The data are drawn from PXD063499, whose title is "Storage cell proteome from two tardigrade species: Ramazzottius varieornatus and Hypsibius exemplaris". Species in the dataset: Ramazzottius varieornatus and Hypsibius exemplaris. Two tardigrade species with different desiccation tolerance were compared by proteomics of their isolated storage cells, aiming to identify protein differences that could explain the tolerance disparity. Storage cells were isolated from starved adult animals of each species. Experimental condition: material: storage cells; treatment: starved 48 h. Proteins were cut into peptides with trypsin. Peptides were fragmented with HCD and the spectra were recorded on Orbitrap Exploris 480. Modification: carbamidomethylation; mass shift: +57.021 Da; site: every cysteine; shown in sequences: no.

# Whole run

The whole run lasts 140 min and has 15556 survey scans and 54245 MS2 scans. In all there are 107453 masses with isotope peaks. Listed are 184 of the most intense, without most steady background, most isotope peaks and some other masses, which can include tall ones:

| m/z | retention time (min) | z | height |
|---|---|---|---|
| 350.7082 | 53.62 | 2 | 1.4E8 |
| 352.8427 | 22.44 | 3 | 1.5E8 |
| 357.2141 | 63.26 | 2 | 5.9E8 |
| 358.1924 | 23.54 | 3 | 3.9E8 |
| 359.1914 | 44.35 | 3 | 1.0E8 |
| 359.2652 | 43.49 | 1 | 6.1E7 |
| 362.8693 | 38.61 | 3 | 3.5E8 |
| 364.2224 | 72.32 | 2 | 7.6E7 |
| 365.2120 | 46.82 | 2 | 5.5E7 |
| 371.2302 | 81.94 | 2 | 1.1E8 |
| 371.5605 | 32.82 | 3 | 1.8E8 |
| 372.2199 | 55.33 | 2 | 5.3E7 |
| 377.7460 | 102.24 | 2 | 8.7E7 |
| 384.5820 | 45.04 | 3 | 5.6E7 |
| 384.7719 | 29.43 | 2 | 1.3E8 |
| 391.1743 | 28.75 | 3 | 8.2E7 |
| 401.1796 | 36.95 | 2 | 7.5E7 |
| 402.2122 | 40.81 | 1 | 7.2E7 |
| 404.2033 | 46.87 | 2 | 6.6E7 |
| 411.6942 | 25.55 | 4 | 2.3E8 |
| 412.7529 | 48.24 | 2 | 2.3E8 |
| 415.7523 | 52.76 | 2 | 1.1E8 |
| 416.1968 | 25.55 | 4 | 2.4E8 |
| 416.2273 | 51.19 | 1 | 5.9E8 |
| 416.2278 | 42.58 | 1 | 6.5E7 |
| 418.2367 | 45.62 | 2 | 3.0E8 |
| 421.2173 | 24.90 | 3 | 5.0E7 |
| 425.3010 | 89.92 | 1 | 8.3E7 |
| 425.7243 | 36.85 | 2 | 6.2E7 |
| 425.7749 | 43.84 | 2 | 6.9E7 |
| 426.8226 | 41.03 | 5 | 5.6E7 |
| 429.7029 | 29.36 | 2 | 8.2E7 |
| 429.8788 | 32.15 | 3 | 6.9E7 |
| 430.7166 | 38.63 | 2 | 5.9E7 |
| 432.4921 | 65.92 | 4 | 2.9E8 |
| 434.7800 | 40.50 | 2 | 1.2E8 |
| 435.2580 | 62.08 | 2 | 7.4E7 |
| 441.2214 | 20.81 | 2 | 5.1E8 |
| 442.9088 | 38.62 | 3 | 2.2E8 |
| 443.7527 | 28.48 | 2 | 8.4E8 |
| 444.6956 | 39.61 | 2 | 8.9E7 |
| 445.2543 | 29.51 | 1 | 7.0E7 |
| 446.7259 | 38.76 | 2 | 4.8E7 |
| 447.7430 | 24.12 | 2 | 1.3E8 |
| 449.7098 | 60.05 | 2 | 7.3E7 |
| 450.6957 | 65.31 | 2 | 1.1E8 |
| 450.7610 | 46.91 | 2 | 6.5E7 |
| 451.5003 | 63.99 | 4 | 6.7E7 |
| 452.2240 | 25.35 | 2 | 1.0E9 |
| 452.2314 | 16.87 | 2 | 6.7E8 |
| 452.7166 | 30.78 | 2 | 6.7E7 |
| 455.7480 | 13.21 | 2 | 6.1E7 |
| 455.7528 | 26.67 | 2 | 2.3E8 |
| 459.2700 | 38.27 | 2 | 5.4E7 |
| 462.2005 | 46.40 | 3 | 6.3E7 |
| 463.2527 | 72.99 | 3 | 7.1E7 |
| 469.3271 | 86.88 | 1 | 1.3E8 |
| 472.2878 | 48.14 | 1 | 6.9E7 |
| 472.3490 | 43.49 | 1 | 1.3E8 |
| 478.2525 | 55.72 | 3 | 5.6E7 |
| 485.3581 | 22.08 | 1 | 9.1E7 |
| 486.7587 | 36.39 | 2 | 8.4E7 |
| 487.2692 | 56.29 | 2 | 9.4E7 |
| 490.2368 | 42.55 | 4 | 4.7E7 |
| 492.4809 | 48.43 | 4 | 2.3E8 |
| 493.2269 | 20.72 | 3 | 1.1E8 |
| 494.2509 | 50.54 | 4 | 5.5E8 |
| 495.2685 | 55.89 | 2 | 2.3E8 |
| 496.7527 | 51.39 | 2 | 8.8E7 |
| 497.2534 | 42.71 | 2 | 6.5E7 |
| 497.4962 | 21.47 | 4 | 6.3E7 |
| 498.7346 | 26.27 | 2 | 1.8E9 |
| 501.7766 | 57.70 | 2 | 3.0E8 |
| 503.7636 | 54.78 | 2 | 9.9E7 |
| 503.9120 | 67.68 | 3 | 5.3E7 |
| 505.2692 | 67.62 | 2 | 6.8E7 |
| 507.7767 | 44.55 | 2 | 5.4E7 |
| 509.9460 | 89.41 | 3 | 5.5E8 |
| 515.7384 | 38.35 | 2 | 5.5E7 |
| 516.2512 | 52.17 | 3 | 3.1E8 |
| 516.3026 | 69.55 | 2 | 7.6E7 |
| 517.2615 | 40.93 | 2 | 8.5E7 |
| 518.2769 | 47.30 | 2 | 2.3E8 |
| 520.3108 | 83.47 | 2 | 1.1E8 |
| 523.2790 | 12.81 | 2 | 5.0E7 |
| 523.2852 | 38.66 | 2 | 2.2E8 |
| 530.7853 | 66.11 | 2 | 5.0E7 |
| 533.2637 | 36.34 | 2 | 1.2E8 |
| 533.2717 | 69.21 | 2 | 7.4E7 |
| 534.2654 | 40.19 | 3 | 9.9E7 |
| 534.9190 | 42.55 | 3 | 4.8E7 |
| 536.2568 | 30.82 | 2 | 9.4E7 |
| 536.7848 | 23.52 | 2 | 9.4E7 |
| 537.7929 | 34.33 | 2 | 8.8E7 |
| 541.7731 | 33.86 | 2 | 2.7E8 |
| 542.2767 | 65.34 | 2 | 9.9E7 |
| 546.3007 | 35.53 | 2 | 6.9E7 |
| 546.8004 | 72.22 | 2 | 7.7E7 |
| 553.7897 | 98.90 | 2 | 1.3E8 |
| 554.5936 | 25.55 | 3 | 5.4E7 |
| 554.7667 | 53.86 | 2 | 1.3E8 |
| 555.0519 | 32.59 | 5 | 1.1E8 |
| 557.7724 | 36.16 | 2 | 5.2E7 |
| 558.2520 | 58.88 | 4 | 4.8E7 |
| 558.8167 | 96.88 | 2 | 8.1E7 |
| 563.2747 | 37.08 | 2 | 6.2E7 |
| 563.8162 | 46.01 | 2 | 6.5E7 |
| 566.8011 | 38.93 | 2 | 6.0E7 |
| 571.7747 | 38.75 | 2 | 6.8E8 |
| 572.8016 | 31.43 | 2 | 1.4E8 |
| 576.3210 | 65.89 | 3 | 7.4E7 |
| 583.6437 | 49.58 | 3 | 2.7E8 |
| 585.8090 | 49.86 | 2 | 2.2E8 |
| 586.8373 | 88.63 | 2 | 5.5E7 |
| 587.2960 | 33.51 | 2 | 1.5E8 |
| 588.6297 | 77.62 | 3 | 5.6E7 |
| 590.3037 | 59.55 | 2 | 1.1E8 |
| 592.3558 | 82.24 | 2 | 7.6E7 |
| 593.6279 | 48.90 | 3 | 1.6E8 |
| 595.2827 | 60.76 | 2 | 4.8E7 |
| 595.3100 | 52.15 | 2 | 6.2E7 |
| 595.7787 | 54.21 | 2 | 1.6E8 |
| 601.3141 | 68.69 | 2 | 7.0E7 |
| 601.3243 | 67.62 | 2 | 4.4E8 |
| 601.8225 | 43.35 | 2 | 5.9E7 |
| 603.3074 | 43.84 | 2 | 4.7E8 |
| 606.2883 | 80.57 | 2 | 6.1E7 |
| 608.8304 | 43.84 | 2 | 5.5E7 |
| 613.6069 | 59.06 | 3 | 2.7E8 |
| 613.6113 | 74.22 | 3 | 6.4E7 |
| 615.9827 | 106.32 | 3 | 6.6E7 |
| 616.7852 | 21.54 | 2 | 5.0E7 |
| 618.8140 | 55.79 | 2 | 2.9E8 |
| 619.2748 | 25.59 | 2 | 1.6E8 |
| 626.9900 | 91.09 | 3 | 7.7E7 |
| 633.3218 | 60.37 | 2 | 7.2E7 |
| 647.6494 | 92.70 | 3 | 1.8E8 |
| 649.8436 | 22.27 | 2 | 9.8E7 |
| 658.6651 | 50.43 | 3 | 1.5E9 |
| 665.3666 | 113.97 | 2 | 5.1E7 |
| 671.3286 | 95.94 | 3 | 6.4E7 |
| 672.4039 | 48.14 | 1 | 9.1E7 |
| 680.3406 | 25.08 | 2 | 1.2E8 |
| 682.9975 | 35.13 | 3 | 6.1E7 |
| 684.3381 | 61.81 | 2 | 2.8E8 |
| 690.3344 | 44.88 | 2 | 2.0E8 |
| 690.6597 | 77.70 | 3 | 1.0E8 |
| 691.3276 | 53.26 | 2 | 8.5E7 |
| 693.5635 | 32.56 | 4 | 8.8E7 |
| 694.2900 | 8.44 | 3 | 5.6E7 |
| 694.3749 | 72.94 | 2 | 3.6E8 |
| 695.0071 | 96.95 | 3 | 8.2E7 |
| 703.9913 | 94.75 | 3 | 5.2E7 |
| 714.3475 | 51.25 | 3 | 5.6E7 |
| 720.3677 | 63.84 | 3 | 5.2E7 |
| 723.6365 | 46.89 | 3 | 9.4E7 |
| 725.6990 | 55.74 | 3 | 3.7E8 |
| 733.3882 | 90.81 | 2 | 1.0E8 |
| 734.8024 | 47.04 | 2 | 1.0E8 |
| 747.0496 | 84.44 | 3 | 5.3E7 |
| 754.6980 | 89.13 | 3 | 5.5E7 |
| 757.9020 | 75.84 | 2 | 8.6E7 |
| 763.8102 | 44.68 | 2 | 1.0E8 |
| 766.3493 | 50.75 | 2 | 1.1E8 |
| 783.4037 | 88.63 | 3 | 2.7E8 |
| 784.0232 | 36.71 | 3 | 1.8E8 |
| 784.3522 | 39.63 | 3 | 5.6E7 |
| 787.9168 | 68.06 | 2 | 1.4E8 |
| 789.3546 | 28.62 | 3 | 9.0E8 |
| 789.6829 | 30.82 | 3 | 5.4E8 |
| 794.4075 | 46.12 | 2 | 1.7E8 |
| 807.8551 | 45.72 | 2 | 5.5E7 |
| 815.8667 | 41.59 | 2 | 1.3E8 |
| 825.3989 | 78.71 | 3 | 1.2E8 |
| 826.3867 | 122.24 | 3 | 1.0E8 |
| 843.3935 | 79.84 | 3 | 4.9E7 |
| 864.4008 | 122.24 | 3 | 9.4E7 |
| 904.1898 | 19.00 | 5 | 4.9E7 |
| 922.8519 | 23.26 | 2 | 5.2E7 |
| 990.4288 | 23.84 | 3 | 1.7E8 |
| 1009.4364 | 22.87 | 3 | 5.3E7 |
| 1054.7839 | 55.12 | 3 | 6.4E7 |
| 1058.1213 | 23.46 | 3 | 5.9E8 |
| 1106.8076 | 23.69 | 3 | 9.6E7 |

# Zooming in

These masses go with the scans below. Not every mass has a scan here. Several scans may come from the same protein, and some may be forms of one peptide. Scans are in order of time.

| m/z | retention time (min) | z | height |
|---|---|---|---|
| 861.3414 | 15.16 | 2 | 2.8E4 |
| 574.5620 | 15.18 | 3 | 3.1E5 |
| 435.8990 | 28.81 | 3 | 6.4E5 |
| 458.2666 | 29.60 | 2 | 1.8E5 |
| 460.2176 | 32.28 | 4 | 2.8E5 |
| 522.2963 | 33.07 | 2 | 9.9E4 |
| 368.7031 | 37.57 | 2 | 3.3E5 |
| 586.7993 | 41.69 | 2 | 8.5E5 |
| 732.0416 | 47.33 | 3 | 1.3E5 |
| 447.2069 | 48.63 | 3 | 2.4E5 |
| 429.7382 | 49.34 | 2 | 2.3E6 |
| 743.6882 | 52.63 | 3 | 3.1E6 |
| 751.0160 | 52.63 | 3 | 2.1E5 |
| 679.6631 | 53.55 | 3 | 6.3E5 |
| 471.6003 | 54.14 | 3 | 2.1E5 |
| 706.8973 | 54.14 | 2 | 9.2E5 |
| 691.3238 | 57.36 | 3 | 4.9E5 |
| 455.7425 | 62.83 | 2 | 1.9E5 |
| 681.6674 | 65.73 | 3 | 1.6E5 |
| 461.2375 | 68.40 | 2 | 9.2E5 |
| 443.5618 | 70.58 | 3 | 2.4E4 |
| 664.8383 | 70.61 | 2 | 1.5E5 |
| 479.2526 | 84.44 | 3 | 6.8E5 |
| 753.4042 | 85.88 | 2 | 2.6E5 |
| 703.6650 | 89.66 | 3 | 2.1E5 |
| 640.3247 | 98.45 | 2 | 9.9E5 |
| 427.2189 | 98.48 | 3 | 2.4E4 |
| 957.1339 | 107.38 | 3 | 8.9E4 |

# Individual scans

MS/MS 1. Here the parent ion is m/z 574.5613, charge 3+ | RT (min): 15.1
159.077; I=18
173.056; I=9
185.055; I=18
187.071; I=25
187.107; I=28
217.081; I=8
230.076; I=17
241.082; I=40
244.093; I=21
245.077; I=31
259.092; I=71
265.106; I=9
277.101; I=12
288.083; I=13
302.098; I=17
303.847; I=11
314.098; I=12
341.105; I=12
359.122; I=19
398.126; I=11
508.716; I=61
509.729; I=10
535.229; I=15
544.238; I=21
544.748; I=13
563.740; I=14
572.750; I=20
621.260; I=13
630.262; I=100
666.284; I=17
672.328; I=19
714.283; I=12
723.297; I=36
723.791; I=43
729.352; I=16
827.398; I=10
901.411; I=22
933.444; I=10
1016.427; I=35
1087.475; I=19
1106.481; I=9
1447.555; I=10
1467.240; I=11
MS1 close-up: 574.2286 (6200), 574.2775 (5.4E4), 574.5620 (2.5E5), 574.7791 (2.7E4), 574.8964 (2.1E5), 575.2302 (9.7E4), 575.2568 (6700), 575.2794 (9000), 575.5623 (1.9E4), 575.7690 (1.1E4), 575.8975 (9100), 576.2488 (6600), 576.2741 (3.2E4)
Potential peptides:
  KGKDDGAGGDDAGDADEE: 0.90
Source protein: Small ribosomal subunit protein uS4 (RvY_01164, A0A1D1UFC1)
Matched peaks: 277.101 is y2, 672.328 is b7, 729.352 is b8, 901.411 is b10, 1016.427 is b11, 508.716 is b11^2, 1087.475 is b12, 544.238 is b12^2, 572.750 is b13^2, 630.262 is b14^2, 723.297 is b16^2, 259.092 is y2-H2O, 535.229 is b12-H2O^2, 563.740 is b13-H2O^2, 621.260 is b14-H2O^2, 714.283 is b16-H2O^2, 159.077 is int. DA-CO, 173.056 is int. DG, 187.071 is int. DA, 217.081 is int. DE-CO, 230.076 is int. GGD, 244.093 is int. DGA, 245.077 is int. DE, 288.083 is int. DDG, 302.098 is int. DDA, 359.122 is int. DDGA

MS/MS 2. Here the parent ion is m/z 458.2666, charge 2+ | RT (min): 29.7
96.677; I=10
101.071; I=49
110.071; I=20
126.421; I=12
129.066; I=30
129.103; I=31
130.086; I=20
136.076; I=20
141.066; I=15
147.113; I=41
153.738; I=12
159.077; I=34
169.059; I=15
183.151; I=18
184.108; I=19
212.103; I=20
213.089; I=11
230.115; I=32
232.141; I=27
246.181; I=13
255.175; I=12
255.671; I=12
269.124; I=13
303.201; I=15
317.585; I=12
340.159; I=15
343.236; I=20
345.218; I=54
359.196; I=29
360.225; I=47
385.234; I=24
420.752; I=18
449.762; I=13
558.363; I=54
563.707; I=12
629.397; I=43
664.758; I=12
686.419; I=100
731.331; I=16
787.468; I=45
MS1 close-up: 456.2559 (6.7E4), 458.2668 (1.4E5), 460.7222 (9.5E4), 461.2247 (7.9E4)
Potential peptides:
  GATGAVVGGVK: 0.99
Source protein: Glycine zipper domain-containing protein (RvY_03747-1, A0A1D1UZB2)
Matched peaks: 147.113 is y1, 246.181 is y2, 303.201 is y3, 360.225 is y4, 558.363 is y6, 629.397 is y7, 686.419 is y8, 787.468 is y9, 129.066 is b2, 230.115 is b3, 129.103 is y1-H2O, 130.086 is y1-NH3, 385.234 is y9-H2O^2, 420.752 is y10-H2O^2, 212.103 is b3-H2O, 269.124 is b4-H2O, 340.159 is b5-H2O, 101.071 is a2, 141.066 is int. TG-H2O, 159.077 is int. TG

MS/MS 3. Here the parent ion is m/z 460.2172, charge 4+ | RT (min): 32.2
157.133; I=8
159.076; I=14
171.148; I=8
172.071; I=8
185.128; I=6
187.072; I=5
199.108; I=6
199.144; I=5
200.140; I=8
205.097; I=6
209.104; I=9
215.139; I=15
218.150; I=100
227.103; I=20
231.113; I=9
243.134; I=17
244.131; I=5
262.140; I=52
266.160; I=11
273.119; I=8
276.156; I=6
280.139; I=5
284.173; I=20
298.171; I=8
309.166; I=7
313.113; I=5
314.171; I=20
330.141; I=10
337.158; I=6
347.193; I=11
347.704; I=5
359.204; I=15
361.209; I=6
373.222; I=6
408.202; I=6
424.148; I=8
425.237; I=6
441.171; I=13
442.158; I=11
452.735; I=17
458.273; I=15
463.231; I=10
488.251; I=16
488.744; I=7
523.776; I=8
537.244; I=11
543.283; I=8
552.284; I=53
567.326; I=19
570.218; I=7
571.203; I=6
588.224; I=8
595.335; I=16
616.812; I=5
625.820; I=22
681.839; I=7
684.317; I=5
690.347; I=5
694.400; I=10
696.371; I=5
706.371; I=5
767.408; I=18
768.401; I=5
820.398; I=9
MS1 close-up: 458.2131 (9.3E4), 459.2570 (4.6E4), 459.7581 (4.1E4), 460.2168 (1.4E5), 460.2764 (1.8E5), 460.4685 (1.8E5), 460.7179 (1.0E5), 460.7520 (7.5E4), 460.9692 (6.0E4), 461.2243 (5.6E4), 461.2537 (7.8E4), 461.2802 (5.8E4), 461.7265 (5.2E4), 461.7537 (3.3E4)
Potential peptides:
  TGNGEEFGAAHAEPSVHK: 0.99
Source protein: EGF-like domain-containing protein (RvY_17873-1, A0A1D1W3Q7)
Matched peaks: 284.173 is y2, 567.326 is y5, 696.371 is y6, 767.408 is y7, 452.735 is y8^2, 488.251 is y9^2, 523.776 is y10^2, 552.284 is y11^2, 625.820 is y12^2, 690.347 is y13^2, 159.076 is b2, 273.119 is b3, 330.141 is b4, 588.224 is b6, 266.160 is y2-H2O, 543.283 is y11-H2O^2, 616.812 is y12-H2O^2, 681.839 is y13-NH3^2, 313.113 is b4-NH3, 441.171 is b5-H2O, 442.158 is b5-NH3, 570.218 is b6-H2O, 571.203 is b6-NH3, 280.139 is int. AAH

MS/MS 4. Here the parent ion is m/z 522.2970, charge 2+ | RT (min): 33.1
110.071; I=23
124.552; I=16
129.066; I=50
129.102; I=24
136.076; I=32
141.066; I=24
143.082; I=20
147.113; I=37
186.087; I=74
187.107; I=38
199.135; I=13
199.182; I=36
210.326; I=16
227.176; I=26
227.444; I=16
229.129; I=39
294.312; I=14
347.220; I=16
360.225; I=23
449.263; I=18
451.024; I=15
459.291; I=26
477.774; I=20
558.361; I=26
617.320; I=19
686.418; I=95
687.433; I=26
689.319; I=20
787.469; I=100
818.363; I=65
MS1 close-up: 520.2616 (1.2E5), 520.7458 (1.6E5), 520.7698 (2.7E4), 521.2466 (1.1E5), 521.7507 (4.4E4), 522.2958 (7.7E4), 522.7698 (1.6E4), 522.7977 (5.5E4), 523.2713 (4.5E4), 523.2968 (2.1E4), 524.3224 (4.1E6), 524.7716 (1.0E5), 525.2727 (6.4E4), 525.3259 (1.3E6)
Relative to scan 2, the neutral mass is about 128.06 Da heavier. The peaks in common include scan 2's y1, y4, y6, y8 and y9.
Potential peptides:
  AGGATGAVVGGVK: 0.99
Source protein: Glycine zipper domain-containing protein (RvY_03747-1, A0A1D1UZB2)
Matched peaks: 147.113 is y1, 360.225 is y4, 459.291 is y5, 558.361 is y6, 686.418 is y8, 787.469 is y9, 129.066 is b2, 186.087 is b3, 129.102 is y1-H2O, 449.263 is y11-H2O^2, 477.774 is y12-H2O^2

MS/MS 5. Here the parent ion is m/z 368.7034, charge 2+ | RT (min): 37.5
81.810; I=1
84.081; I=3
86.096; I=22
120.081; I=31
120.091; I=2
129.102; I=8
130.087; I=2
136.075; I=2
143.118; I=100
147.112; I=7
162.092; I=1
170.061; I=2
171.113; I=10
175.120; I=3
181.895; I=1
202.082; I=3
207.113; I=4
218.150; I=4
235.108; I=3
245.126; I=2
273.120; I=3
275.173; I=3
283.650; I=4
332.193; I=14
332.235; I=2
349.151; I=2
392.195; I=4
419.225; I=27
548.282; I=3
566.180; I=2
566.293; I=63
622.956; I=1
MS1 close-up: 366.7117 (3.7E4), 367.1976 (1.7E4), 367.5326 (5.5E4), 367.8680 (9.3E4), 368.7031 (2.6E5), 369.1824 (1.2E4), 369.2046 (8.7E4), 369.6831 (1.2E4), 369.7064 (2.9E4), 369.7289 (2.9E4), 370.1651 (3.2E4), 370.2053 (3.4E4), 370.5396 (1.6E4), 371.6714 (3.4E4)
Potential peptides:
  GIFSGGAK: 0.95
Source protein: Glycine zipper domain-containing protein (RvY_03747-1, A0A1D1UZB2)
Matched peaks: 147.112 is y1, 218.150 is y2, 275.173 is y3, 332.193 is y4, 419.225 is y5, 566.293 is y6, 283.650 is y6^2, 171.113 is b2, 129.102 is y1-H2O, 130.087 is y1-NH3, 548.282 is y6-H2O, 143.118 is a2, 202.082 is int. SGG, 207.113 is int. FS-CO, 235.108 is int. FS, 273.120 is int. SGGA, 349.151 is int. FSGG, 84.081 is immonium K-NH3, 86.096 is immonium L/I, 120.081 is immonium F

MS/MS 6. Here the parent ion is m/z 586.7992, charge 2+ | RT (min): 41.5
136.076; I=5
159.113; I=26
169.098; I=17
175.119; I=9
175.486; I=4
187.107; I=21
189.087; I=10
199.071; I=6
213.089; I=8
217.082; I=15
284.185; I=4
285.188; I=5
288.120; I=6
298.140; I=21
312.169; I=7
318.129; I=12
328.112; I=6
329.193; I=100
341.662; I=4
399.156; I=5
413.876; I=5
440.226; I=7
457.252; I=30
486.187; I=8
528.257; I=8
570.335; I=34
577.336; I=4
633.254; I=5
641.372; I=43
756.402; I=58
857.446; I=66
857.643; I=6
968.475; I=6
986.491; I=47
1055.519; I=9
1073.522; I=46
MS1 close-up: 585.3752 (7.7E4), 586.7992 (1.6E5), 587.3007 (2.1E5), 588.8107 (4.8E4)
Potential peptides:
  VSETDALQPGR: 0.99
Source protein: Fructose-1,6-bisphosphatase isozyme 2 (RvY_18926-1, A0A1D1W7T2)
Matched peaks: 175.119 is y1, 329.193 is y3, 457.252 is y4, 570.335 is y5, 641.372 is y6, 756.402 is y7, 857.446 is y8, 986.491 is y9, 1073.522 is y10, 187.107 is b2, 312.169 is y3-NH3, 440.226 is y4-NH3, 968.475 is y9-H2O, 1055.519 is y10-H2O, 528.257 is y10-H2O^2, 169.098 is b2-H2O, 298.140 is b3-H2O, 159.113 is a2, 189.087 is int. SE-CO, 199.071 is int. SE-H2O, 217.082 is int. SE, 288.120 is int. TDA, 318.129 is int. SET

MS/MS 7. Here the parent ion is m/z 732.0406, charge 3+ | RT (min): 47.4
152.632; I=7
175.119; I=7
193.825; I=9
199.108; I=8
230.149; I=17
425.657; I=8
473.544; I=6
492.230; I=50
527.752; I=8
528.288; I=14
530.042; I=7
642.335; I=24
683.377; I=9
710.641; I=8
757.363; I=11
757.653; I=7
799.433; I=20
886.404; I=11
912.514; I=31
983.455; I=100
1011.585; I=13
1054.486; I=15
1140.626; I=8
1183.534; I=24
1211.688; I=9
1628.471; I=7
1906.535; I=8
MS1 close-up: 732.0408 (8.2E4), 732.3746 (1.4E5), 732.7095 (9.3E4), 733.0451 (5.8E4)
Potential peptides:
  TKPTGTGGVLVEAPEDNPQQR: 0.99
Source protein: NADH dehydrogenase [ubiquinone] 1 beta subcomplex subunit 10 (RvY_05435-1, A0A1D1UV11)
Matched peaks: 175.119 is y1, 528.288 is y4, 642.335 is y5, 757.363 is y6, 886.404 is y7, 983.455 is y8, 492.230 is y8^2, 1054.486 is y9, 527.752 is y9^2, 1183.534 is y10, 230.149 is b2, 799.433 is b9, 912.514 is b10, 1011.585 is b11, 1140.626 is b12, 199.108 is int. PT

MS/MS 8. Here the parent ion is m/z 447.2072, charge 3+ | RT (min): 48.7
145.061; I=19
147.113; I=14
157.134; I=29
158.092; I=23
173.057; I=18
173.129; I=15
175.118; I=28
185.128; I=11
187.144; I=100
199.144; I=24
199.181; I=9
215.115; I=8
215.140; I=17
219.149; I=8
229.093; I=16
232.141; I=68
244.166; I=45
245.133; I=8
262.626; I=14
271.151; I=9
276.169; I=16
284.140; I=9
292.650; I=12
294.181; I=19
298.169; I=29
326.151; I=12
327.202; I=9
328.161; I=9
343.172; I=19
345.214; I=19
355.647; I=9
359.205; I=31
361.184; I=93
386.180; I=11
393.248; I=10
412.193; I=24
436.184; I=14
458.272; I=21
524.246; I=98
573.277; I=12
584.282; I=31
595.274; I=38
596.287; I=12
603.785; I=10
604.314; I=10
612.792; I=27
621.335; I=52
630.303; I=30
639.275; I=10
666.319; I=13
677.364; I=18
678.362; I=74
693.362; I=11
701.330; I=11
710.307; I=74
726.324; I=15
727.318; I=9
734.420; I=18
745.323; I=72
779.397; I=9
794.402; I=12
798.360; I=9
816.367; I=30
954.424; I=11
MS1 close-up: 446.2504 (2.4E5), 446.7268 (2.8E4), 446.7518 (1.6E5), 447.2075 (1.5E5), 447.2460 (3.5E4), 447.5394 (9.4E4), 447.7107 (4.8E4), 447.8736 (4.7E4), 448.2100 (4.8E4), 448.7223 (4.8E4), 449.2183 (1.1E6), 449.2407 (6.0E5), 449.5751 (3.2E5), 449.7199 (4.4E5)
Potential peptides:
  DGGRPFDAYEGR: 0.99
Source protein: Uncharacterized protein (RvY_16760-1, A0A1D1W6Z6)
Matched peaks: 175.118 is y1, 232.141 is y2, 361.184 is y3, 524.246 is y4, 262.626 is y4^2, 595.274 is y5, 710.307 is y6, 954.424 is y8, 584.282 is y10^2, 612.792 is y11^2, 173.057 is b2, 386.180 is b4, 630.303 is b6, 745.323 is b7, 816.367 is b8, 158.092 is y1-NH3, 215.115 is y2-NH3, 343.172 is y3-H2O, 603.785 is y11-H2O^2, 727.318 is b7-H2O, 798.360 is b8-H2O, 145.061 is a2, 271.151 is int. GGR

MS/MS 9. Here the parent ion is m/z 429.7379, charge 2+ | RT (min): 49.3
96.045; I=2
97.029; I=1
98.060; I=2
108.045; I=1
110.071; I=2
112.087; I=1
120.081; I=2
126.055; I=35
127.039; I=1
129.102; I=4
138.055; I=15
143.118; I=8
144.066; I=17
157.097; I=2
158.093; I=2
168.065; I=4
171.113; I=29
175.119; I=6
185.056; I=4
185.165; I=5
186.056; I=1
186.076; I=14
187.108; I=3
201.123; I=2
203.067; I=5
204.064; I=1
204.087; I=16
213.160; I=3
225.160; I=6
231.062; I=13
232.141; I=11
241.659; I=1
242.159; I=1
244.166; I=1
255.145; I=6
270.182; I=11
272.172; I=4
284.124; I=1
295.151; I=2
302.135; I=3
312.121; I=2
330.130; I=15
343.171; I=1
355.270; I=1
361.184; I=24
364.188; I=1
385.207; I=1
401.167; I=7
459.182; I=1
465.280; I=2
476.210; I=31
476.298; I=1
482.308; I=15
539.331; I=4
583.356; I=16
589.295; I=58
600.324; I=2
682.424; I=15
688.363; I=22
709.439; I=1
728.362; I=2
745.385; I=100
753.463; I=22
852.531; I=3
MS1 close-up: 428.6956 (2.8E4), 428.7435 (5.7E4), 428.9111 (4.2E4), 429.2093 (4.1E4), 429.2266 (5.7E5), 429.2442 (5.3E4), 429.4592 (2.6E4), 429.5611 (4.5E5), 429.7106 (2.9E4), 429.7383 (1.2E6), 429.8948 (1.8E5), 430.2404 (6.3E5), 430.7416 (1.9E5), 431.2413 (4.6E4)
Potential peptides:
  IGVLDEGR: 0.99
Source protein: Small ribosomal subunit protein uS4 (RvY_01164, A0A1D1UFC1)
Matched peaks: 175.119 is y1, 232.141 is y2, 361.184 is y3, 476.210 is y4, 589.295 is y5, 295.151 is y5^2, 688.363 is y6, 745.385 is y7, 171.113 is b2, 270.182 is b3, 158.093 is y1-NH3, 343.171 is y3-H2O, 459.182 is y4-NH3, 728.362 is y7-NH3, 364.188 is y7-H2O^2, 143.118 is a2, 129.102 is int. GV-CO, 157.097 is int. GV, 185.165 is int. VL-CO, 213.160 is int. VL, 385.207 is int. GVLD, 112.087 is immonium R-NH3

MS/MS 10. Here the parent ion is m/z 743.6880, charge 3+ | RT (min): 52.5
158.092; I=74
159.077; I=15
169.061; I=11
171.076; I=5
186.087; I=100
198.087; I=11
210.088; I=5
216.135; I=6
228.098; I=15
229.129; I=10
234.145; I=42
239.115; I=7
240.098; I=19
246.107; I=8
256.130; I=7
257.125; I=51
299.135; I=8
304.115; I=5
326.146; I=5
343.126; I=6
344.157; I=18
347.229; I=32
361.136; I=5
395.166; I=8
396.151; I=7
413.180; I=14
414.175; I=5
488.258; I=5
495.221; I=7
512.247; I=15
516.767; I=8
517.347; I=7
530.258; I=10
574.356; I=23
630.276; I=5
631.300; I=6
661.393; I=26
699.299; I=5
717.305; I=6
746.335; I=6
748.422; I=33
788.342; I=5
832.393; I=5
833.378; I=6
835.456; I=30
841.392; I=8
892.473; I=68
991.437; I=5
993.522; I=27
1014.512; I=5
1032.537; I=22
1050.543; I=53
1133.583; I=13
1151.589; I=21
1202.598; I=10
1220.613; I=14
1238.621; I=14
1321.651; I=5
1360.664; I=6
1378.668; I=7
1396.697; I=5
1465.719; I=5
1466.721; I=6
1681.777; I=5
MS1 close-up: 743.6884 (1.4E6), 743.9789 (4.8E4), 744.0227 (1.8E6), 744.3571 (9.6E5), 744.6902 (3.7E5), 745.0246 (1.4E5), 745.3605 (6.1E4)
Potential peptides:
  NAASSVTDSGTSTGTGSSSGGILSK: 0.99
Source protein: Glycine zipper domain-containing protein (RvY_03747-1, A0A1D1UZB2)
Matched peaks: 234.145 is y2, 347.229 is y3, 574.356 is y6, 661.393 is y7, 748.422 is y8, 835.456 is y9, 892.473 is y10, 993.522 is y11, 1050.543 is y12, 1151.589 is y13, 1238.621 is y14, 1396.697 is y16, 186.087 is b2, 257.125 is b3, 344.157 is b4, 530.258 is b6, 631.300 is b7, 746.335 is b8, 991.437 is b11, 216.135 is y2-H2O, 488.258 is y11-H2O^2, 1032.537 is y12-H2O, 516.767 is y12-H2O^2, 1133.583 is y13-H2O, 1220.613 is y14-H2O, 1321.651 is y15-H2O, 1465.719 is y17-H2O, 1681.777 is y19-H2O, 841.392 is y19-H2O^2, 169.061 is b2-NH3, 239.115 is b3-H2O, 240.098 is b3-NH3, 326.146 is b4-H2O, 413.180 is b5-H2O, 512.247 is b6-H2O, 158.092 is a2, 229.129 is a3, 159.077 is int. AS, 228.098 is int. ASS-H2O, 246.107 is int. ASS, 304.115 is int. TDS, 361.136 is int. TDSG, 1466.721 is y17-H2O M+1

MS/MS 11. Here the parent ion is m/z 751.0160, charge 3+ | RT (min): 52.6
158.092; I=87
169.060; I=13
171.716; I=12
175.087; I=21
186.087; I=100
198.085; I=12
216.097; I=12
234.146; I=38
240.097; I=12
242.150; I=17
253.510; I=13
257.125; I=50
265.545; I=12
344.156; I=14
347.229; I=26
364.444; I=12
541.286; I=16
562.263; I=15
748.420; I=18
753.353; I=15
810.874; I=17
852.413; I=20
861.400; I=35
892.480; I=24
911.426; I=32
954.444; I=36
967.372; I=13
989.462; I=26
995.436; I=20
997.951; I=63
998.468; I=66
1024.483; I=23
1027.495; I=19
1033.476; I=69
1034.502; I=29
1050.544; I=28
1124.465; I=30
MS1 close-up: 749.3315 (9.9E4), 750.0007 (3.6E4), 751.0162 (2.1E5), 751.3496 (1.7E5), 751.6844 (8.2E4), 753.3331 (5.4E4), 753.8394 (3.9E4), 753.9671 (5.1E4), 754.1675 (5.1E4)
Potential peptides:
  NAASSVTDSGTSTGTGSSSGGILSK and a sodium ion in place of a proton (+21.982 Da), position not fixed by the fragments: 0.40
  other: 0.60
Source protein: Glycine zipper domain-containing protein (RvY_03747-1, A0A1D1UZB2), if the peptide is right
Matched peaks: 234.146 is y2, 347.229 is y3, 748.420 is y8, 892.480 is y10, 1050.544 is y12, 810.874 is y18^2, 861.400 is y19^2, 954.444 is y21^2, 997.951 is y22^2, 1033.476 is y23^2, 186.087 is b2, 257.125 is b3, 344.156 is b4, 1024.483 is y23-H2O^2, 169.060 is b2-NH3, 240.097 is b3-NH3, 158.092 is a2, 198.085 is int. GTG-H2O, 216.097 is int. GTG

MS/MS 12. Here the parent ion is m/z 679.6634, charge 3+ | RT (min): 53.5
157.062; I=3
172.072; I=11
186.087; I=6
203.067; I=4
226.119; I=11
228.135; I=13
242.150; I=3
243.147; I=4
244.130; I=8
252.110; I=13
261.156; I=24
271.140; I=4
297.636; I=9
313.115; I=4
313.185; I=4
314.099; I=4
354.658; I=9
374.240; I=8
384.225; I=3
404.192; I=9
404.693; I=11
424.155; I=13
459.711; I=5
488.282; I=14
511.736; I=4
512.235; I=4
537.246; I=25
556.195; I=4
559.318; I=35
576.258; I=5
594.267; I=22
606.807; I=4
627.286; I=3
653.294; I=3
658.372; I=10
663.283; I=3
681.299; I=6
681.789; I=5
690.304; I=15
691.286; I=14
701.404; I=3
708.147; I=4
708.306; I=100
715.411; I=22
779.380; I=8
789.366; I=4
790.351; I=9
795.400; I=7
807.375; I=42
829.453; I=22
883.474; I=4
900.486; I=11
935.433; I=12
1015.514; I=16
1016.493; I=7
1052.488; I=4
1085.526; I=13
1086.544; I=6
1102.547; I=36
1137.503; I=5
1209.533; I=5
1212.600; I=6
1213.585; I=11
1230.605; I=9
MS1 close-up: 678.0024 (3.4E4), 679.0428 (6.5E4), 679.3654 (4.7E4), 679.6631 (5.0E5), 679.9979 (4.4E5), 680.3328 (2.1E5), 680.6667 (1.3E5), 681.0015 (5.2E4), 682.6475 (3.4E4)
Potential peptides:
  HNGDLGNVQSDANGVANINK: 0.99
Source protein: SOD_CuZN10 (RvY_06795-1, A0A1D1V2N7)
Matched peaks: 261.156 is y2, 374.240 is y3, 488.282 is y4, 559.318 is y5, 715.411 is y7, 829.453 is y8, 900.486 is y9, 1015.514 is y10, 1102.547 is y11, 1230.605 is y12, 252.110 is b2, 424.155 is b4, 537.246 is b5, 594.267 is b6, 297.636 is b6^2, 708.306 is b7, 354.658 is b7^2, 807.375 is b8, 404.192 is b8^2, 935.433 is b9, 511.736 is b10^2, 1137.503 is b11, 690.304 is b14^2, 243.147 is y2-H2O, 244.130 is y2-NH3, 883.474 is y9-NH3, 1085.526 is y11-NH3, 1212.600 is y12-H2O, 1213.585 is y12-NH3, 606.807 is y12-H2O^2, 576.258 is b6-H2O, 691.286 is b7-NH3, 789.366 is b8-H2O, 790.351 is b8-NH3, 459.711 is b9-NH3^2, 681.299 is b14-H2O^2, 681.789 is b14-NH3^2, 779.380 is a8, 172.072 is int. NG, 186.087 is int. AN, 203.067 is int. SD, 228.135 is int. VQ, 271.140 is int. GNV, 384.225 is int. LGNV, 512.235 is b10^2 M+1

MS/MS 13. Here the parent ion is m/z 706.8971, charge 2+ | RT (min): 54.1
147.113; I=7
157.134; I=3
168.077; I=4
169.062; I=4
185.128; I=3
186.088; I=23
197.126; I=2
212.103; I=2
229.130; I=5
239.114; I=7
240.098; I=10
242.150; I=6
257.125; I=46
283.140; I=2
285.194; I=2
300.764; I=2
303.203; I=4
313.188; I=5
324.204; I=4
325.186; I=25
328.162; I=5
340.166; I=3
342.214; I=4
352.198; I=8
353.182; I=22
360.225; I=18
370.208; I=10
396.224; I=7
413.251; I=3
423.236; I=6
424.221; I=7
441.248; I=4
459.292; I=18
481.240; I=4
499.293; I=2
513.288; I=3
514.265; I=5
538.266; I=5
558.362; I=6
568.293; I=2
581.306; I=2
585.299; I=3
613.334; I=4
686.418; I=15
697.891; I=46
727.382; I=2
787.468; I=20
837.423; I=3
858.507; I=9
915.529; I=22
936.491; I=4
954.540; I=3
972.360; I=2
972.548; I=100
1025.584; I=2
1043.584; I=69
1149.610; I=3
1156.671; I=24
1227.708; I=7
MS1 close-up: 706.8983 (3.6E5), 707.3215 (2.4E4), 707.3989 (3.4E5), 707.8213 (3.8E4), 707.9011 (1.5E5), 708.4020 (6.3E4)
Against scan 4, this peptide measures about 369.20 Da heavier. Recurring here: that scan's y1, y4, y5, y6, y8 and y9.
Potential peptides:
  QGALAGGATGAVVGGVK: 0.99
Source protein: Glycine zipper domain-containing protein (RvY_03747-1, A0A1D1UZB2)
Matched peaks: 147.113 is y1, 303.203 is y3, 360.225 is y4, 459.292 is y5, 558.362 is y6, 686.418 is y8, 787.468 is y9, 858.507 is y10, 915.529 is y11, 972.548 is y12, 1043.584 is y13, 1156.671 is y14, 1227.708 is y15, 186.088 is b2, 257.125 is b3, 370.208 is b4, 441.248 is b5, 285.194 is y3-H2O, 342.214 is y4-H2O, 954.540 is y12-H2O, 1025.584 is y13-H2O, 513.288 is y13-H2O^2, 168.077 is b2-H2O, 169.062 is b2-NH3, 239.114 is b3-H2O, 240.098 is b3-NH3, 352.198 is b4-H2O, 353.182 is b4-NH3, 423.236 is b5-H2O, 424.221 is b5-NH3, 481.240 is b6-NH3, 538.266 is b7-NH3, 837.423 is b11-H2O, 936.491 is b12-H2O, 1149.610 is b15-H2O, 229.130 is a3, 413.251 is a5, 697.891 is p-H2O^2, 157.134 is int. AL-CO, 185.128 is int. AL, 242.150 is int. GAL, 313.188 is int. GALA

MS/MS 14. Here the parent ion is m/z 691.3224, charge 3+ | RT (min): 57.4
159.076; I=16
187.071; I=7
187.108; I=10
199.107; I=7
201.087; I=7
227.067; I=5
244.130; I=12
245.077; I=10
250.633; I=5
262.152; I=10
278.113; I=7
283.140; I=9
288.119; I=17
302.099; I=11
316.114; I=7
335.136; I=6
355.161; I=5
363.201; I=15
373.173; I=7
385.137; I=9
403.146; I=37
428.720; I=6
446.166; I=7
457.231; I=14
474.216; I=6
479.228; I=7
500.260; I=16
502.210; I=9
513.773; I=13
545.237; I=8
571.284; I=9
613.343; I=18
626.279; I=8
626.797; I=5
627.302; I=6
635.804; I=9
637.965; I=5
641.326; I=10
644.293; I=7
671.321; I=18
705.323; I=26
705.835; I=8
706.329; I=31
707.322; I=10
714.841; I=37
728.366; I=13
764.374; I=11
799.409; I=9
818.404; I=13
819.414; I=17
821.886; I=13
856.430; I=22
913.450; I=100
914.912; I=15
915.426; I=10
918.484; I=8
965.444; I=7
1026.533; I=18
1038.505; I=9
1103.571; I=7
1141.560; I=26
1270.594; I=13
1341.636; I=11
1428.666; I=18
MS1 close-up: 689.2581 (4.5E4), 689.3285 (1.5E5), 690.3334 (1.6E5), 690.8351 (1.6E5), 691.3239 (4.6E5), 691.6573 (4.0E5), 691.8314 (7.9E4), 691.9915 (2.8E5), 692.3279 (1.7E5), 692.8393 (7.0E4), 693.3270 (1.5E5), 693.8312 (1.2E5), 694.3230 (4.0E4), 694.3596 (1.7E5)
Potential peptides:
  AATGEDVSAEDLGGADLHTSR: 0.99
Source protein: Probable methylcrotonoyl-CoA carboxylase beta chain, mitochondrial (RvY_16463, A0A1D1VYI5)
Matched peaks: 262.152 is y2, 363.201 is y3, 500.260 is y4, 250.633 is y4^2, 613.343 is y5, 728.366 is y6, 799.409 is y7, 856.430 is y8, 428.720 is y8^2, 913.450 is y9, 457.231 is y9^2, 1026.533 is y10, 513.773 is y10^2, 1141.560 is y11, 571.284 is y11^2, 1270.594 is y12, 635.804 is y12^2, 1341.636 is y13, 671.321 is y13^2, 1428.666 is y14, 714.841 is y14^2, 764.374 is y15^2, 821.886 is y16^2, 914.912 is y18^2, 965.444 is y19^2, 244.130 is b3, 644.293 is b7, 626.797 is y12-H2O^2, 627.302 is y12-NH3^2, 705.835 is y14-H2O^2, 706.329 is y14-NH3^2, 283.140 is b4-H2O, 626.279 is b7-H2O, 159.076 is int. TG, 187.071 is int. GE, 187.108 is int. VS, 201.087 is int. AE, 227.067 is int. ED-H2O, 245.077 is int. ED, 288.119 is int. TGE, 302.099 is int. GED, 316.114 is int. AED, 373.173 is int. DVSA, 403.146 is int. TGED

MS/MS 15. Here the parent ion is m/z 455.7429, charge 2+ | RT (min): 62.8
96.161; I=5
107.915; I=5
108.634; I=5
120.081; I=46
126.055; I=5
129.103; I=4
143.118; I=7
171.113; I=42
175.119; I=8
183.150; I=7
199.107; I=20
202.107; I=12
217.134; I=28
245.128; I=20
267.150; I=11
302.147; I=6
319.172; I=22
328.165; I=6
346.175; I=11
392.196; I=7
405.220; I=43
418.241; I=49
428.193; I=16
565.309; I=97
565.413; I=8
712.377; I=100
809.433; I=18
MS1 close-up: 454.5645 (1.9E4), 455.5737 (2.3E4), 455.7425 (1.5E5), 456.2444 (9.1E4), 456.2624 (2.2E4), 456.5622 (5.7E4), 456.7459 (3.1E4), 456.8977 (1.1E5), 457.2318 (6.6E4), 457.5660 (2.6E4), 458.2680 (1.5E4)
Potential peptides:
  TPFFVGSR: 0.99
Source protein: Fructose-1,6-bisphosphatase isozyme 2 (RvY_18926-1, A0A1D1W7T2)
Matched peaks: 175.119 is y1, 319.172 is y3, 418.241 is y4, 565.309 is y5, 712.377 is y6, 809.433 is y7, 405.220 is y7^2, 199.107 is b2, 346.175 is b3, 302.147 is y3-NH3, 328.165 is b3-H2O, 171.113 is a2, 217.134 is int. PF-CO, 245.128 is int. PF, 392.196 is int. PFF, 120.081 is immonium F

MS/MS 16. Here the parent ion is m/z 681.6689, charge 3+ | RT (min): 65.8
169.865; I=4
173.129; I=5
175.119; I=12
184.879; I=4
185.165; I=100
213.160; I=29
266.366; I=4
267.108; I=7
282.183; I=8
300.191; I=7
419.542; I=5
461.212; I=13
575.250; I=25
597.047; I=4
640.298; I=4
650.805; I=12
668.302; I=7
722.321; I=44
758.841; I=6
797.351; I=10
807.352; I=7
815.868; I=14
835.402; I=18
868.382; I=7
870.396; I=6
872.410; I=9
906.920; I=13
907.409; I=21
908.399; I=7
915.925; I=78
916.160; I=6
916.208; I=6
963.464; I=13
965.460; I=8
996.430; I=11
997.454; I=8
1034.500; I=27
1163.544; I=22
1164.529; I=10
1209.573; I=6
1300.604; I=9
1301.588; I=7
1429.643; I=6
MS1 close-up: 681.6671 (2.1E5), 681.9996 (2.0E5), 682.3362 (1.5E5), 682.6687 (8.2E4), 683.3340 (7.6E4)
Potential peptides:
  LVSLNSEHEAQIFNGNDR: 0.99
Source protein: EGF-like domain-containing protein (RvY_17873-1, A0A1D1W3Q7)
Matched peaks: 175.119 is y1, 461.212 is y4, 575.250 is y5, 722.321 is y6, 835.402 is y7, 963.464 is y8, 1034.500 is y9, 1163.544 is y10, 1300.604 is y11, 650.805 is y11^2, 1429.643 is y12, 758.841 is y13^2, 815.868 is y14^2, 872.410 is y15^2, 915.925 is y16^2, 965.460 is y17^2, 213.160 is b2, 300.191 is b3, 807.352 is y14-NH3^2, 906.920 is y16-H2O^2, 907.409 is y16-NH3^2, 282.183 is b3-H2O, 185.165 is a2, 267.108 is int. EH

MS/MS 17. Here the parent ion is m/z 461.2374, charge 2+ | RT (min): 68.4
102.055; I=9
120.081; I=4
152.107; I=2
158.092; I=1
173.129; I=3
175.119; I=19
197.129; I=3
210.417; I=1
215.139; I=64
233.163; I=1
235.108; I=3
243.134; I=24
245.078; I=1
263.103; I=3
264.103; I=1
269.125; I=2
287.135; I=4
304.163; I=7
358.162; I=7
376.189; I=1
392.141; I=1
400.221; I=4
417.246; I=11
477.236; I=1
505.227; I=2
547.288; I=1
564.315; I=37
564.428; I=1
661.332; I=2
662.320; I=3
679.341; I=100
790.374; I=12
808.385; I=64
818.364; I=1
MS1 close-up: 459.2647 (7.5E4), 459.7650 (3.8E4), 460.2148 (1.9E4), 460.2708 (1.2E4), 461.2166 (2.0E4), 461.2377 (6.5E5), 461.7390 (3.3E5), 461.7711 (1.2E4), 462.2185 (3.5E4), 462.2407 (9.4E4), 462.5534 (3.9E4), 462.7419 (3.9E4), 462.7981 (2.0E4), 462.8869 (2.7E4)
Potential peptides:
  LEDFLER: 0.50
  IEDFLER: 0.50
I/L variants: identical fragment masses.
Source protein: Small ribosomal subunit protein uS4 (RvY_01164, A0A1D1UFC1)
Matched peaks (top candidate): 175.119 is y1, 304.163 is y2, 417.246 is y3, 564.315 is y4, 679.341 is y5, 808.385 is y6, 243.134 is b2, 358.162 is b3, 505.227 is b4, 158.092 is y1-NH3, 287.135 is y2-NH3, 400.221 is y3-NH3, 547.288 is y4-NH3, 661.332 is y5-H2O, 662.320 is y5-NH3, 790.374 is y6-H2O, 215.139 is a2, 477.236 is a4, 235.108 is int. DF-CO, 245.078 is int. ED, 263.103 is int. DF, 376.189 is int. DFL, 102.055 is immonium E, 120.081 is immonium F

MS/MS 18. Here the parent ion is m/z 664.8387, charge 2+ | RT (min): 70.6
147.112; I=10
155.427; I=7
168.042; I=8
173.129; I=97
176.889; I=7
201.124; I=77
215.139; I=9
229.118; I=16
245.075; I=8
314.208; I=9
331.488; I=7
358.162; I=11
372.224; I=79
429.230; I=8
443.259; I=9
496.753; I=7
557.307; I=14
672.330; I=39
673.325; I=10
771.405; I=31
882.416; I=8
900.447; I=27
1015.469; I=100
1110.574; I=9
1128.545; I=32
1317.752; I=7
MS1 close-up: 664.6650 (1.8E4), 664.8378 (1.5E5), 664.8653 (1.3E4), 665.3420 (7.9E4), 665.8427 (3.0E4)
Potential peptides:
  SLIDEVDNAPGAK: 0.99
Source protein: EGF-like domain-containing protein (RvY_17873-1, A0A1D1W3Q7)
Matched peaks: 147.112 is y1, 372.224 is y4, 443.259 is y5, 557.307 is y6, 672.330 is y7, 771.405 is y8, 900.447 is y9, 1015.469 is y10, 1128.545 is y11, 201.124 is b2, 314.208 is b3, 429.230 is b4, 882.416 is y9-H2O, 173.129 is a2, 229.118 is int. ID, 245.075 is int. DE, 358.162 is int. IDE

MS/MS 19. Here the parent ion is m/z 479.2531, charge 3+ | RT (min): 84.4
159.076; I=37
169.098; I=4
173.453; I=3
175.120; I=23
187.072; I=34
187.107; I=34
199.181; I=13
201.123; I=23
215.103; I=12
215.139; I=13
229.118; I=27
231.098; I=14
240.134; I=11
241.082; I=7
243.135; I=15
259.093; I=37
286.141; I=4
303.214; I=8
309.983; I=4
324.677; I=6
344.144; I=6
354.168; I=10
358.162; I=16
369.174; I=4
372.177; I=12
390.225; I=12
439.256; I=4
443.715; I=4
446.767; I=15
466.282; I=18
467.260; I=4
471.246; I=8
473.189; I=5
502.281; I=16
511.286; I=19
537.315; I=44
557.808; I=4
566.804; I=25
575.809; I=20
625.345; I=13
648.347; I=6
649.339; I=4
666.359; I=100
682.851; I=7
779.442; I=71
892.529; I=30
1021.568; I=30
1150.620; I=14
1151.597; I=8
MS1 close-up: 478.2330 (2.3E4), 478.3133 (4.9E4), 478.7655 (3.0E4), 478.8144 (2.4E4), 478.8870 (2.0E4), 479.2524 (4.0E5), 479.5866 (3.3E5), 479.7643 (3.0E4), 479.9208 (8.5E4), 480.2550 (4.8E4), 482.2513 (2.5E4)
Potential peptides:
  ADVEELIEAYKR: 0.99
Source protein: Fructose-1,6-bisphosphatase isozyme 2 (RvY_18926-1, A0A1D1W7T2)
Matched peaks: 175.120 is y1, 303.214 is y2, 466.282 is y3, 537.315 is y4, 666.359 is y5, 779.442 is y6, 390.225 is y6^2, 892.529 is y7, 446.767 is y7^2, 1021.568 is y8, 511.286 is y8^2, 1150.620 is y9, 575.809 is y9^2, 625.345 is y10^2, 682.851 is y11^2, 187.072 is b2, 286.141 is b3, 648.347 is y5-H2O, 649.339 is y5-NH3, 324.677 is y5-H2O^2, 502.281 is y8-H2O^2, 566.804 is y9-H2O^2, 159.076 is a2, 187.107 is int. DV-CO, 201.123 is int. VE-CO, 215.103 is int. DV, 215.139 is int. EL-CO, 229.118 is int. VE, 231.098 is int. EE-CO, 241.082 is int. EE-H2O, 243.135 is int. EL, 259.093 is int. EE, 344.144 is int. DVE, 354.168 is int. EEL-H2O, 358.162 is int. VEE, 372.177 is int. EEL, 471.246 is int. VEEL, 473.189 is int. DVEE

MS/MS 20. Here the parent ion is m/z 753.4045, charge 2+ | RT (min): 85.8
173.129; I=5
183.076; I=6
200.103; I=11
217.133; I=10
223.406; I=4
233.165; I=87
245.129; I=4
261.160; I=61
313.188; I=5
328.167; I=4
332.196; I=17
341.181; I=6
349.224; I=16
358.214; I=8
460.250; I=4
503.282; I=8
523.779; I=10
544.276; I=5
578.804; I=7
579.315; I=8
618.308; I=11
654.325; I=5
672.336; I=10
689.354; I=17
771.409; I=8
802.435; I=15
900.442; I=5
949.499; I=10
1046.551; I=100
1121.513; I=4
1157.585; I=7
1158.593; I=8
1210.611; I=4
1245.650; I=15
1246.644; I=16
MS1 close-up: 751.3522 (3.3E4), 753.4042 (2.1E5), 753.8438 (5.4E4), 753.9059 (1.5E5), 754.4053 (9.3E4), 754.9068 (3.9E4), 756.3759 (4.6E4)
Potential peptides:
  FIAQPFLADQVEK: 0.99
Source protein: Proteasome subunit beta (RvY_18368-1, A0A1D1W5K2)
Matched peaks: 503.282 is y4, 618.308 is y5, 802.435 is y7, 949.499 is y8, 1046.551 is y9, 523.779 is y9^2, 1245.650 is y11, 261.160 is b2, 332.196 is b3, 460.250 is b4, 1157.585 is y10-NH3, 578.804 is y10-H2O^2, 233.165 is a2, 200.103 is int. AQ, 217.133 is int. PF-CO, 245.129 is int. PF, 313.188 is int. IAQ, 358.214 is int. PFL, 544.276 is int. PFLAD, 672.336 is int. PFLADQ, 1158.593 is y10-NH3 M+1, 1246.644 is y11 M+1

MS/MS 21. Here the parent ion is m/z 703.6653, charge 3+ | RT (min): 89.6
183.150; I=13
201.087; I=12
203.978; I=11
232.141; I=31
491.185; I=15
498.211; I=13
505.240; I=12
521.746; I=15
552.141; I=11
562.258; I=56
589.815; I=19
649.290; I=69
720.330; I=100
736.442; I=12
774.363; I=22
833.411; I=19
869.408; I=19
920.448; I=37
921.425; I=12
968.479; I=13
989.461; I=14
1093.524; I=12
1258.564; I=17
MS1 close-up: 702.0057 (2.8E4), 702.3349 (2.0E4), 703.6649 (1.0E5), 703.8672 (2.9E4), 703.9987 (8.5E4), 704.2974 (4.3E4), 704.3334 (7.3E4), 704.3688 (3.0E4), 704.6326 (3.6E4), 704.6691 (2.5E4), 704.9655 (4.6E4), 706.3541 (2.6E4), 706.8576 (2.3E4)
Potential peptides:
  LM[Oxidation]DDLGLGGTAESLASGSAN[Deamidated]GR: 0.90
Source protein: SOD_CuZN10 (RvY_06795-1, A0A1D1V2N7)
Matched peaks: 232.141 is y2, 505.240 is y5, 562.258 is y6, 649.290 is y7, 720.330 is y8, 833.411 is y9, 920.448 is y10, 491.185 is b4, 774.363 is b7, 989.461 is b10, 1258.564 is b13-H2O, 201.087 is int. AE

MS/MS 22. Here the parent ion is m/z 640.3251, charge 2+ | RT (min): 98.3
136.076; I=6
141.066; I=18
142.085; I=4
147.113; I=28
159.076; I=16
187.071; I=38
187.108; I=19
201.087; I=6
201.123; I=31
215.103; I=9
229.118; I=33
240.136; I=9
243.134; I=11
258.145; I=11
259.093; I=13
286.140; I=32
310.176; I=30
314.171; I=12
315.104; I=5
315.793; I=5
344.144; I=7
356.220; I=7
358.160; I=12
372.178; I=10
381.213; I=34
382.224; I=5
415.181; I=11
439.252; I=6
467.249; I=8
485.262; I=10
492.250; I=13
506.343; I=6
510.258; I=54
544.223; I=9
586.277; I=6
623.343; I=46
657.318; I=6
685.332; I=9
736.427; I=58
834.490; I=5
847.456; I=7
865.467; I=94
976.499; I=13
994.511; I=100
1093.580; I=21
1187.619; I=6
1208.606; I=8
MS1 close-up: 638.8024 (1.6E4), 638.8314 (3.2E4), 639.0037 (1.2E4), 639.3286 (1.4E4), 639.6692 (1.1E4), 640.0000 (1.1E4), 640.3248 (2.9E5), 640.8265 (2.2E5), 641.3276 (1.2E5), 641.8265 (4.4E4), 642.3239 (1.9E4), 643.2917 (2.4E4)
Against scan 19, the neutral mass is about 156.10 Da lighter. Recurring here: scan 19's b2 and b3. Shifted by that mass: that scan's y2 to 147.113 (y1 here), y3 to 310.176 (y2 here), y4 to 381.213 (y3 here), y5 to 510.258 (y4 here), y6 to 623.343 (y5 here).
Potential peptides:
  ADVEELIEAYK: 0.99
Source protein: Fructose-1,6-bisphosphatase isozyme 2 (RvY_18926-1, A0A1D1W7T2)
Matched peaks: 147.113 is y1, 310.176 is y2, 381.213 is y3, 510.258 is y4, 623.343 is y5, 736.427 is y6, 865.467 is y7, 994.511 is y8, 1093.580 is y9, 1208.606 is y10, 187.071 is b2, 286.140 is b3, 415.181 is b4, 544.223 is b5, 657.318 is b6, 492.250 is y4-H2O, 847.456 is y7-H2O, 976.499 is y8-H2O, 159.076 is a2, 258.145 is a3, 187.108 is int. DV-CO, 201.087 is int. EA, 201.123 is int. VE-CO, 215.103 is int. DV, 229.118 is int. VE, 243.134 is int. EL, 259.093 is int. EE, 314.171 is int. IEA, 344.144 is int. DVE, 356.220 is int. ELI, 358.160 is int. VEE, 372.178 is int. EEL, 485.262 is int. EELI, 136.076 is immonium Y

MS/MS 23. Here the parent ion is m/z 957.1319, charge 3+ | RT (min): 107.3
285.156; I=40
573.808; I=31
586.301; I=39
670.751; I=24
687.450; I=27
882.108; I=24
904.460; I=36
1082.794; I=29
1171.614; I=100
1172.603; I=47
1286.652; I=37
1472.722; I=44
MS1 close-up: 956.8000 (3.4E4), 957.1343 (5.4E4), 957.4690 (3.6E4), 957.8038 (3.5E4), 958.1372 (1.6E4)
Potential peptides:
  GNIYSINEGYTALWDPAVTQYVHEK with an M+1 precursor: 0.55
  GNIYSIN[Deamidated]EGYTALWDPAVTQYVHEK: 0.05
  other: 0.40
The extra dalton could be deamidation or an isotope peak.
Source protein: Fructose-1,6-bisphosphatase isozyme 2 (RvY_18926-1, A0A1D1W7T2), if the peptide is right
Matched peaks (top candidate): 904.460 is y7, 1171.614 is y10, 586.301 is y10^2, 1286.652 is y11, 1472.722 is y12, 285.156 is b3

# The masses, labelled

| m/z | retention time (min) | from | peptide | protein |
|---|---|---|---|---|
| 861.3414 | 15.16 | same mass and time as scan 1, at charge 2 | KGKDDGAGGDDAGDADEE | Small ribosomal subunit protein uS4 (A0A1D1UFC1) |
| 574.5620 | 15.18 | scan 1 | KGKDDGAGGDDAGDADEE | Small ribosomal subunit protein uS4 (A0A1D1UFC1) |
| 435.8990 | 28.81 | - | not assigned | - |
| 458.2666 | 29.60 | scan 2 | GATGAVVGGVK | Glycine zipper domain-containing protein (A0A1D1UZB2) |
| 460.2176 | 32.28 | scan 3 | TGNGEEFGAAHAEPSVHK | EGF-like domain-containing protein (A0A1D1W3Q7) |
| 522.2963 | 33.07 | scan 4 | AGGATGAVVGGVK | Glycine zipper domain-containing protein (A0A1D1UZB2) |
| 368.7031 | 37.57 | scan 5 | GIFSGGAK | Glycine zipper domain-containing protein (A0A1D1UZB2) |
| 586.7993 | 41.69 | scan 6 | VSETDALQPGR | Fructose-1,6-bisphosphatase isozyme 2 (A0A1D1W7T2) |
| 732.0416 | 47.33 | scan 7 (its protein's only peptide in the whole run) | TKPTGTGGVLVEAPEDNPQQR | NADH dehydrogenase [ubiquinone] 1 beta subcomplex subunit 10 (A0A1D1UV11) (rests on one peptide) |
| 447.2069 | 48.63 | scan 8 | DGGRPFDAYEGR | Uncharacterized protein (A0A1D1W6Z6) |
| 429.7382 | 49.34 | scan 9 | IGVLDEGR | Small ribosomal subunit protein uS4 (A0A1D1UFC1) |
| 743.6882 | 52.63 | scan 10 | NAASSVTDSGTSTGTGSSSGGILSK | Glycine zipper domain-containing protein (A0A1D1UZB2) |
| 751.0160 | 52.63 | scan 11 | NAASSVTDSGTSTGTGSSSGGILSK with a sodium ion in place of a proton (+21.982 Da); the site is not settled (only a guess) | Glycine zipper domain-containing protein (A0A1D1UZB2), if the peptide is right |
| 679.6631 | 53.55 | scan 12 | HNGDLGNVQSDANGVANINK | SOD_CuZN10 (A0A1D1V2N7) |
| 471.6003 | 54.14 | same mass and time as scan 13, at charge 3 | QGALAGGATGAVVGGVK | Glycine zipper domain-containing protein (A0A1D1UZB2) |
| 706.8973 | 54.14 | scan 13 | QGALAGGATGAVVGGVK | Glycine zipper domain-containing protein (A0A1D1UZB2) |
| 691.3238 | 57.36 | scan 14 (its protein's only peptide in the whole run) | AATGEDVSAEDLGGADLHTSR | Probable methylcrotonoyl-CoA carboxylase beta chain, mitochondrial (A0A1D1VYI5) (rests on one peptide) |
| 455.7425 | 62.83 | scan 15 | TPFFVGSR | Fructose-1,6-bisphosphatase isozyme 2 (A0A1D1W7T2) |
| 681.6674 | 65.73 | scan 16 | LVSLNSEHEAQIFNGNDR | EGF-like domain-containing protein (A0A1D1W3Q7) |
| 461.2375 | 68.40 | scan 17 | LEDFLER (I or L uncertain) | Small ribosomal subunit protein uS4 (A0A1D1UFC1) |
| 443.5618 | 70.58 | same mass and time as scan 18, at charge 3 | SLIDEVDNAPGAK | EGF-like domain-containing protein (A0A1D1W3Q7) |
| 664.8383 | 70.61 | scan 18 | SLIDEVDNAPGAK | EGF-like domain-containing protein (A0A1D1W3Q7) |
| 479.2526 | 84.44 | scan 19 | ADVEELIEAYKR | Fructose-1,6-bisphosphatase isozyme 2 (A0A1D1W7T2) |
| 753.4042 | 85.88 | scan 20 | FIAQPFLADQVEK | Proteasome subunit beta (A0A1D1W5K2) |
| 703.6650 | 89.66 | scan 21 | LM[Oxidation]DDLGLGGTAESLASGSAN[Deamidated]GR | SOD_CuZN10 (A0A1D1V2N7) |
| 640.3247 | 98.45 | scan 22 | ADVEELIEAYK | Fructose-1,6-bisphosphatase isozyme 2 (A0A1D1W7T2) |
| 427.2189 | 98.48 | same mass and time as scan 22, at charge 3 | ADVEELIEAYK | Fructose-1,6-bisphosphatase isozyme 2 (A0A1D1W7T2) |
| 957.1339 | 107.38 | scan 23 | GNIYSINEGYTALWDPAVTQYVHEK with an M+1 precursor (uncertain) | Fructose-1,6-bisphosphatase isozyme 2 (A0A1D1W7T2), if the peptide is right |

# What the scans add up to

- Scans 1, 9 and 17: 3 peptides of Small ribosomal subunit protein uS4 (RvY_01164, A0A1D1UFC1). These scans cover residues 173-180, 191-197 and 269-286 of its 286 residues.
- Scans 2, 4, 5, 10 and 13: 5 peptides of Glycine zipper domain-containing protein (RvY_03747-1, A0A1D1UZB2). These scans cover residues 31-38, 57-73 and 78-102 of its 106 residues. Scan 11 may belong here too.
- Scans 3, 16 and 18: 3 peptides of EGF-like domain-containing protein (RvY_17873-1, A0A1D1W3Q7). These scans cover residues 474-491, 832-849 and 902-914 of its 972 residues.
- Scans 6, 15, 19 and 22: 4 peptides of Fructose-1,6-bisphosphatase isozyme 2 (RvY_18926-1, A0A1D1W7T2). These scans cover residues 158-168 and 324-343 of its 350 residues. Scan 23 may belong here too.
- Scans 12 and 21: 2 peptides of SOD_CuZN10 (RvY_06795-1, A0A1D1V2N7). These scans cover residues 124-143 and 166-187 of its 199 residues.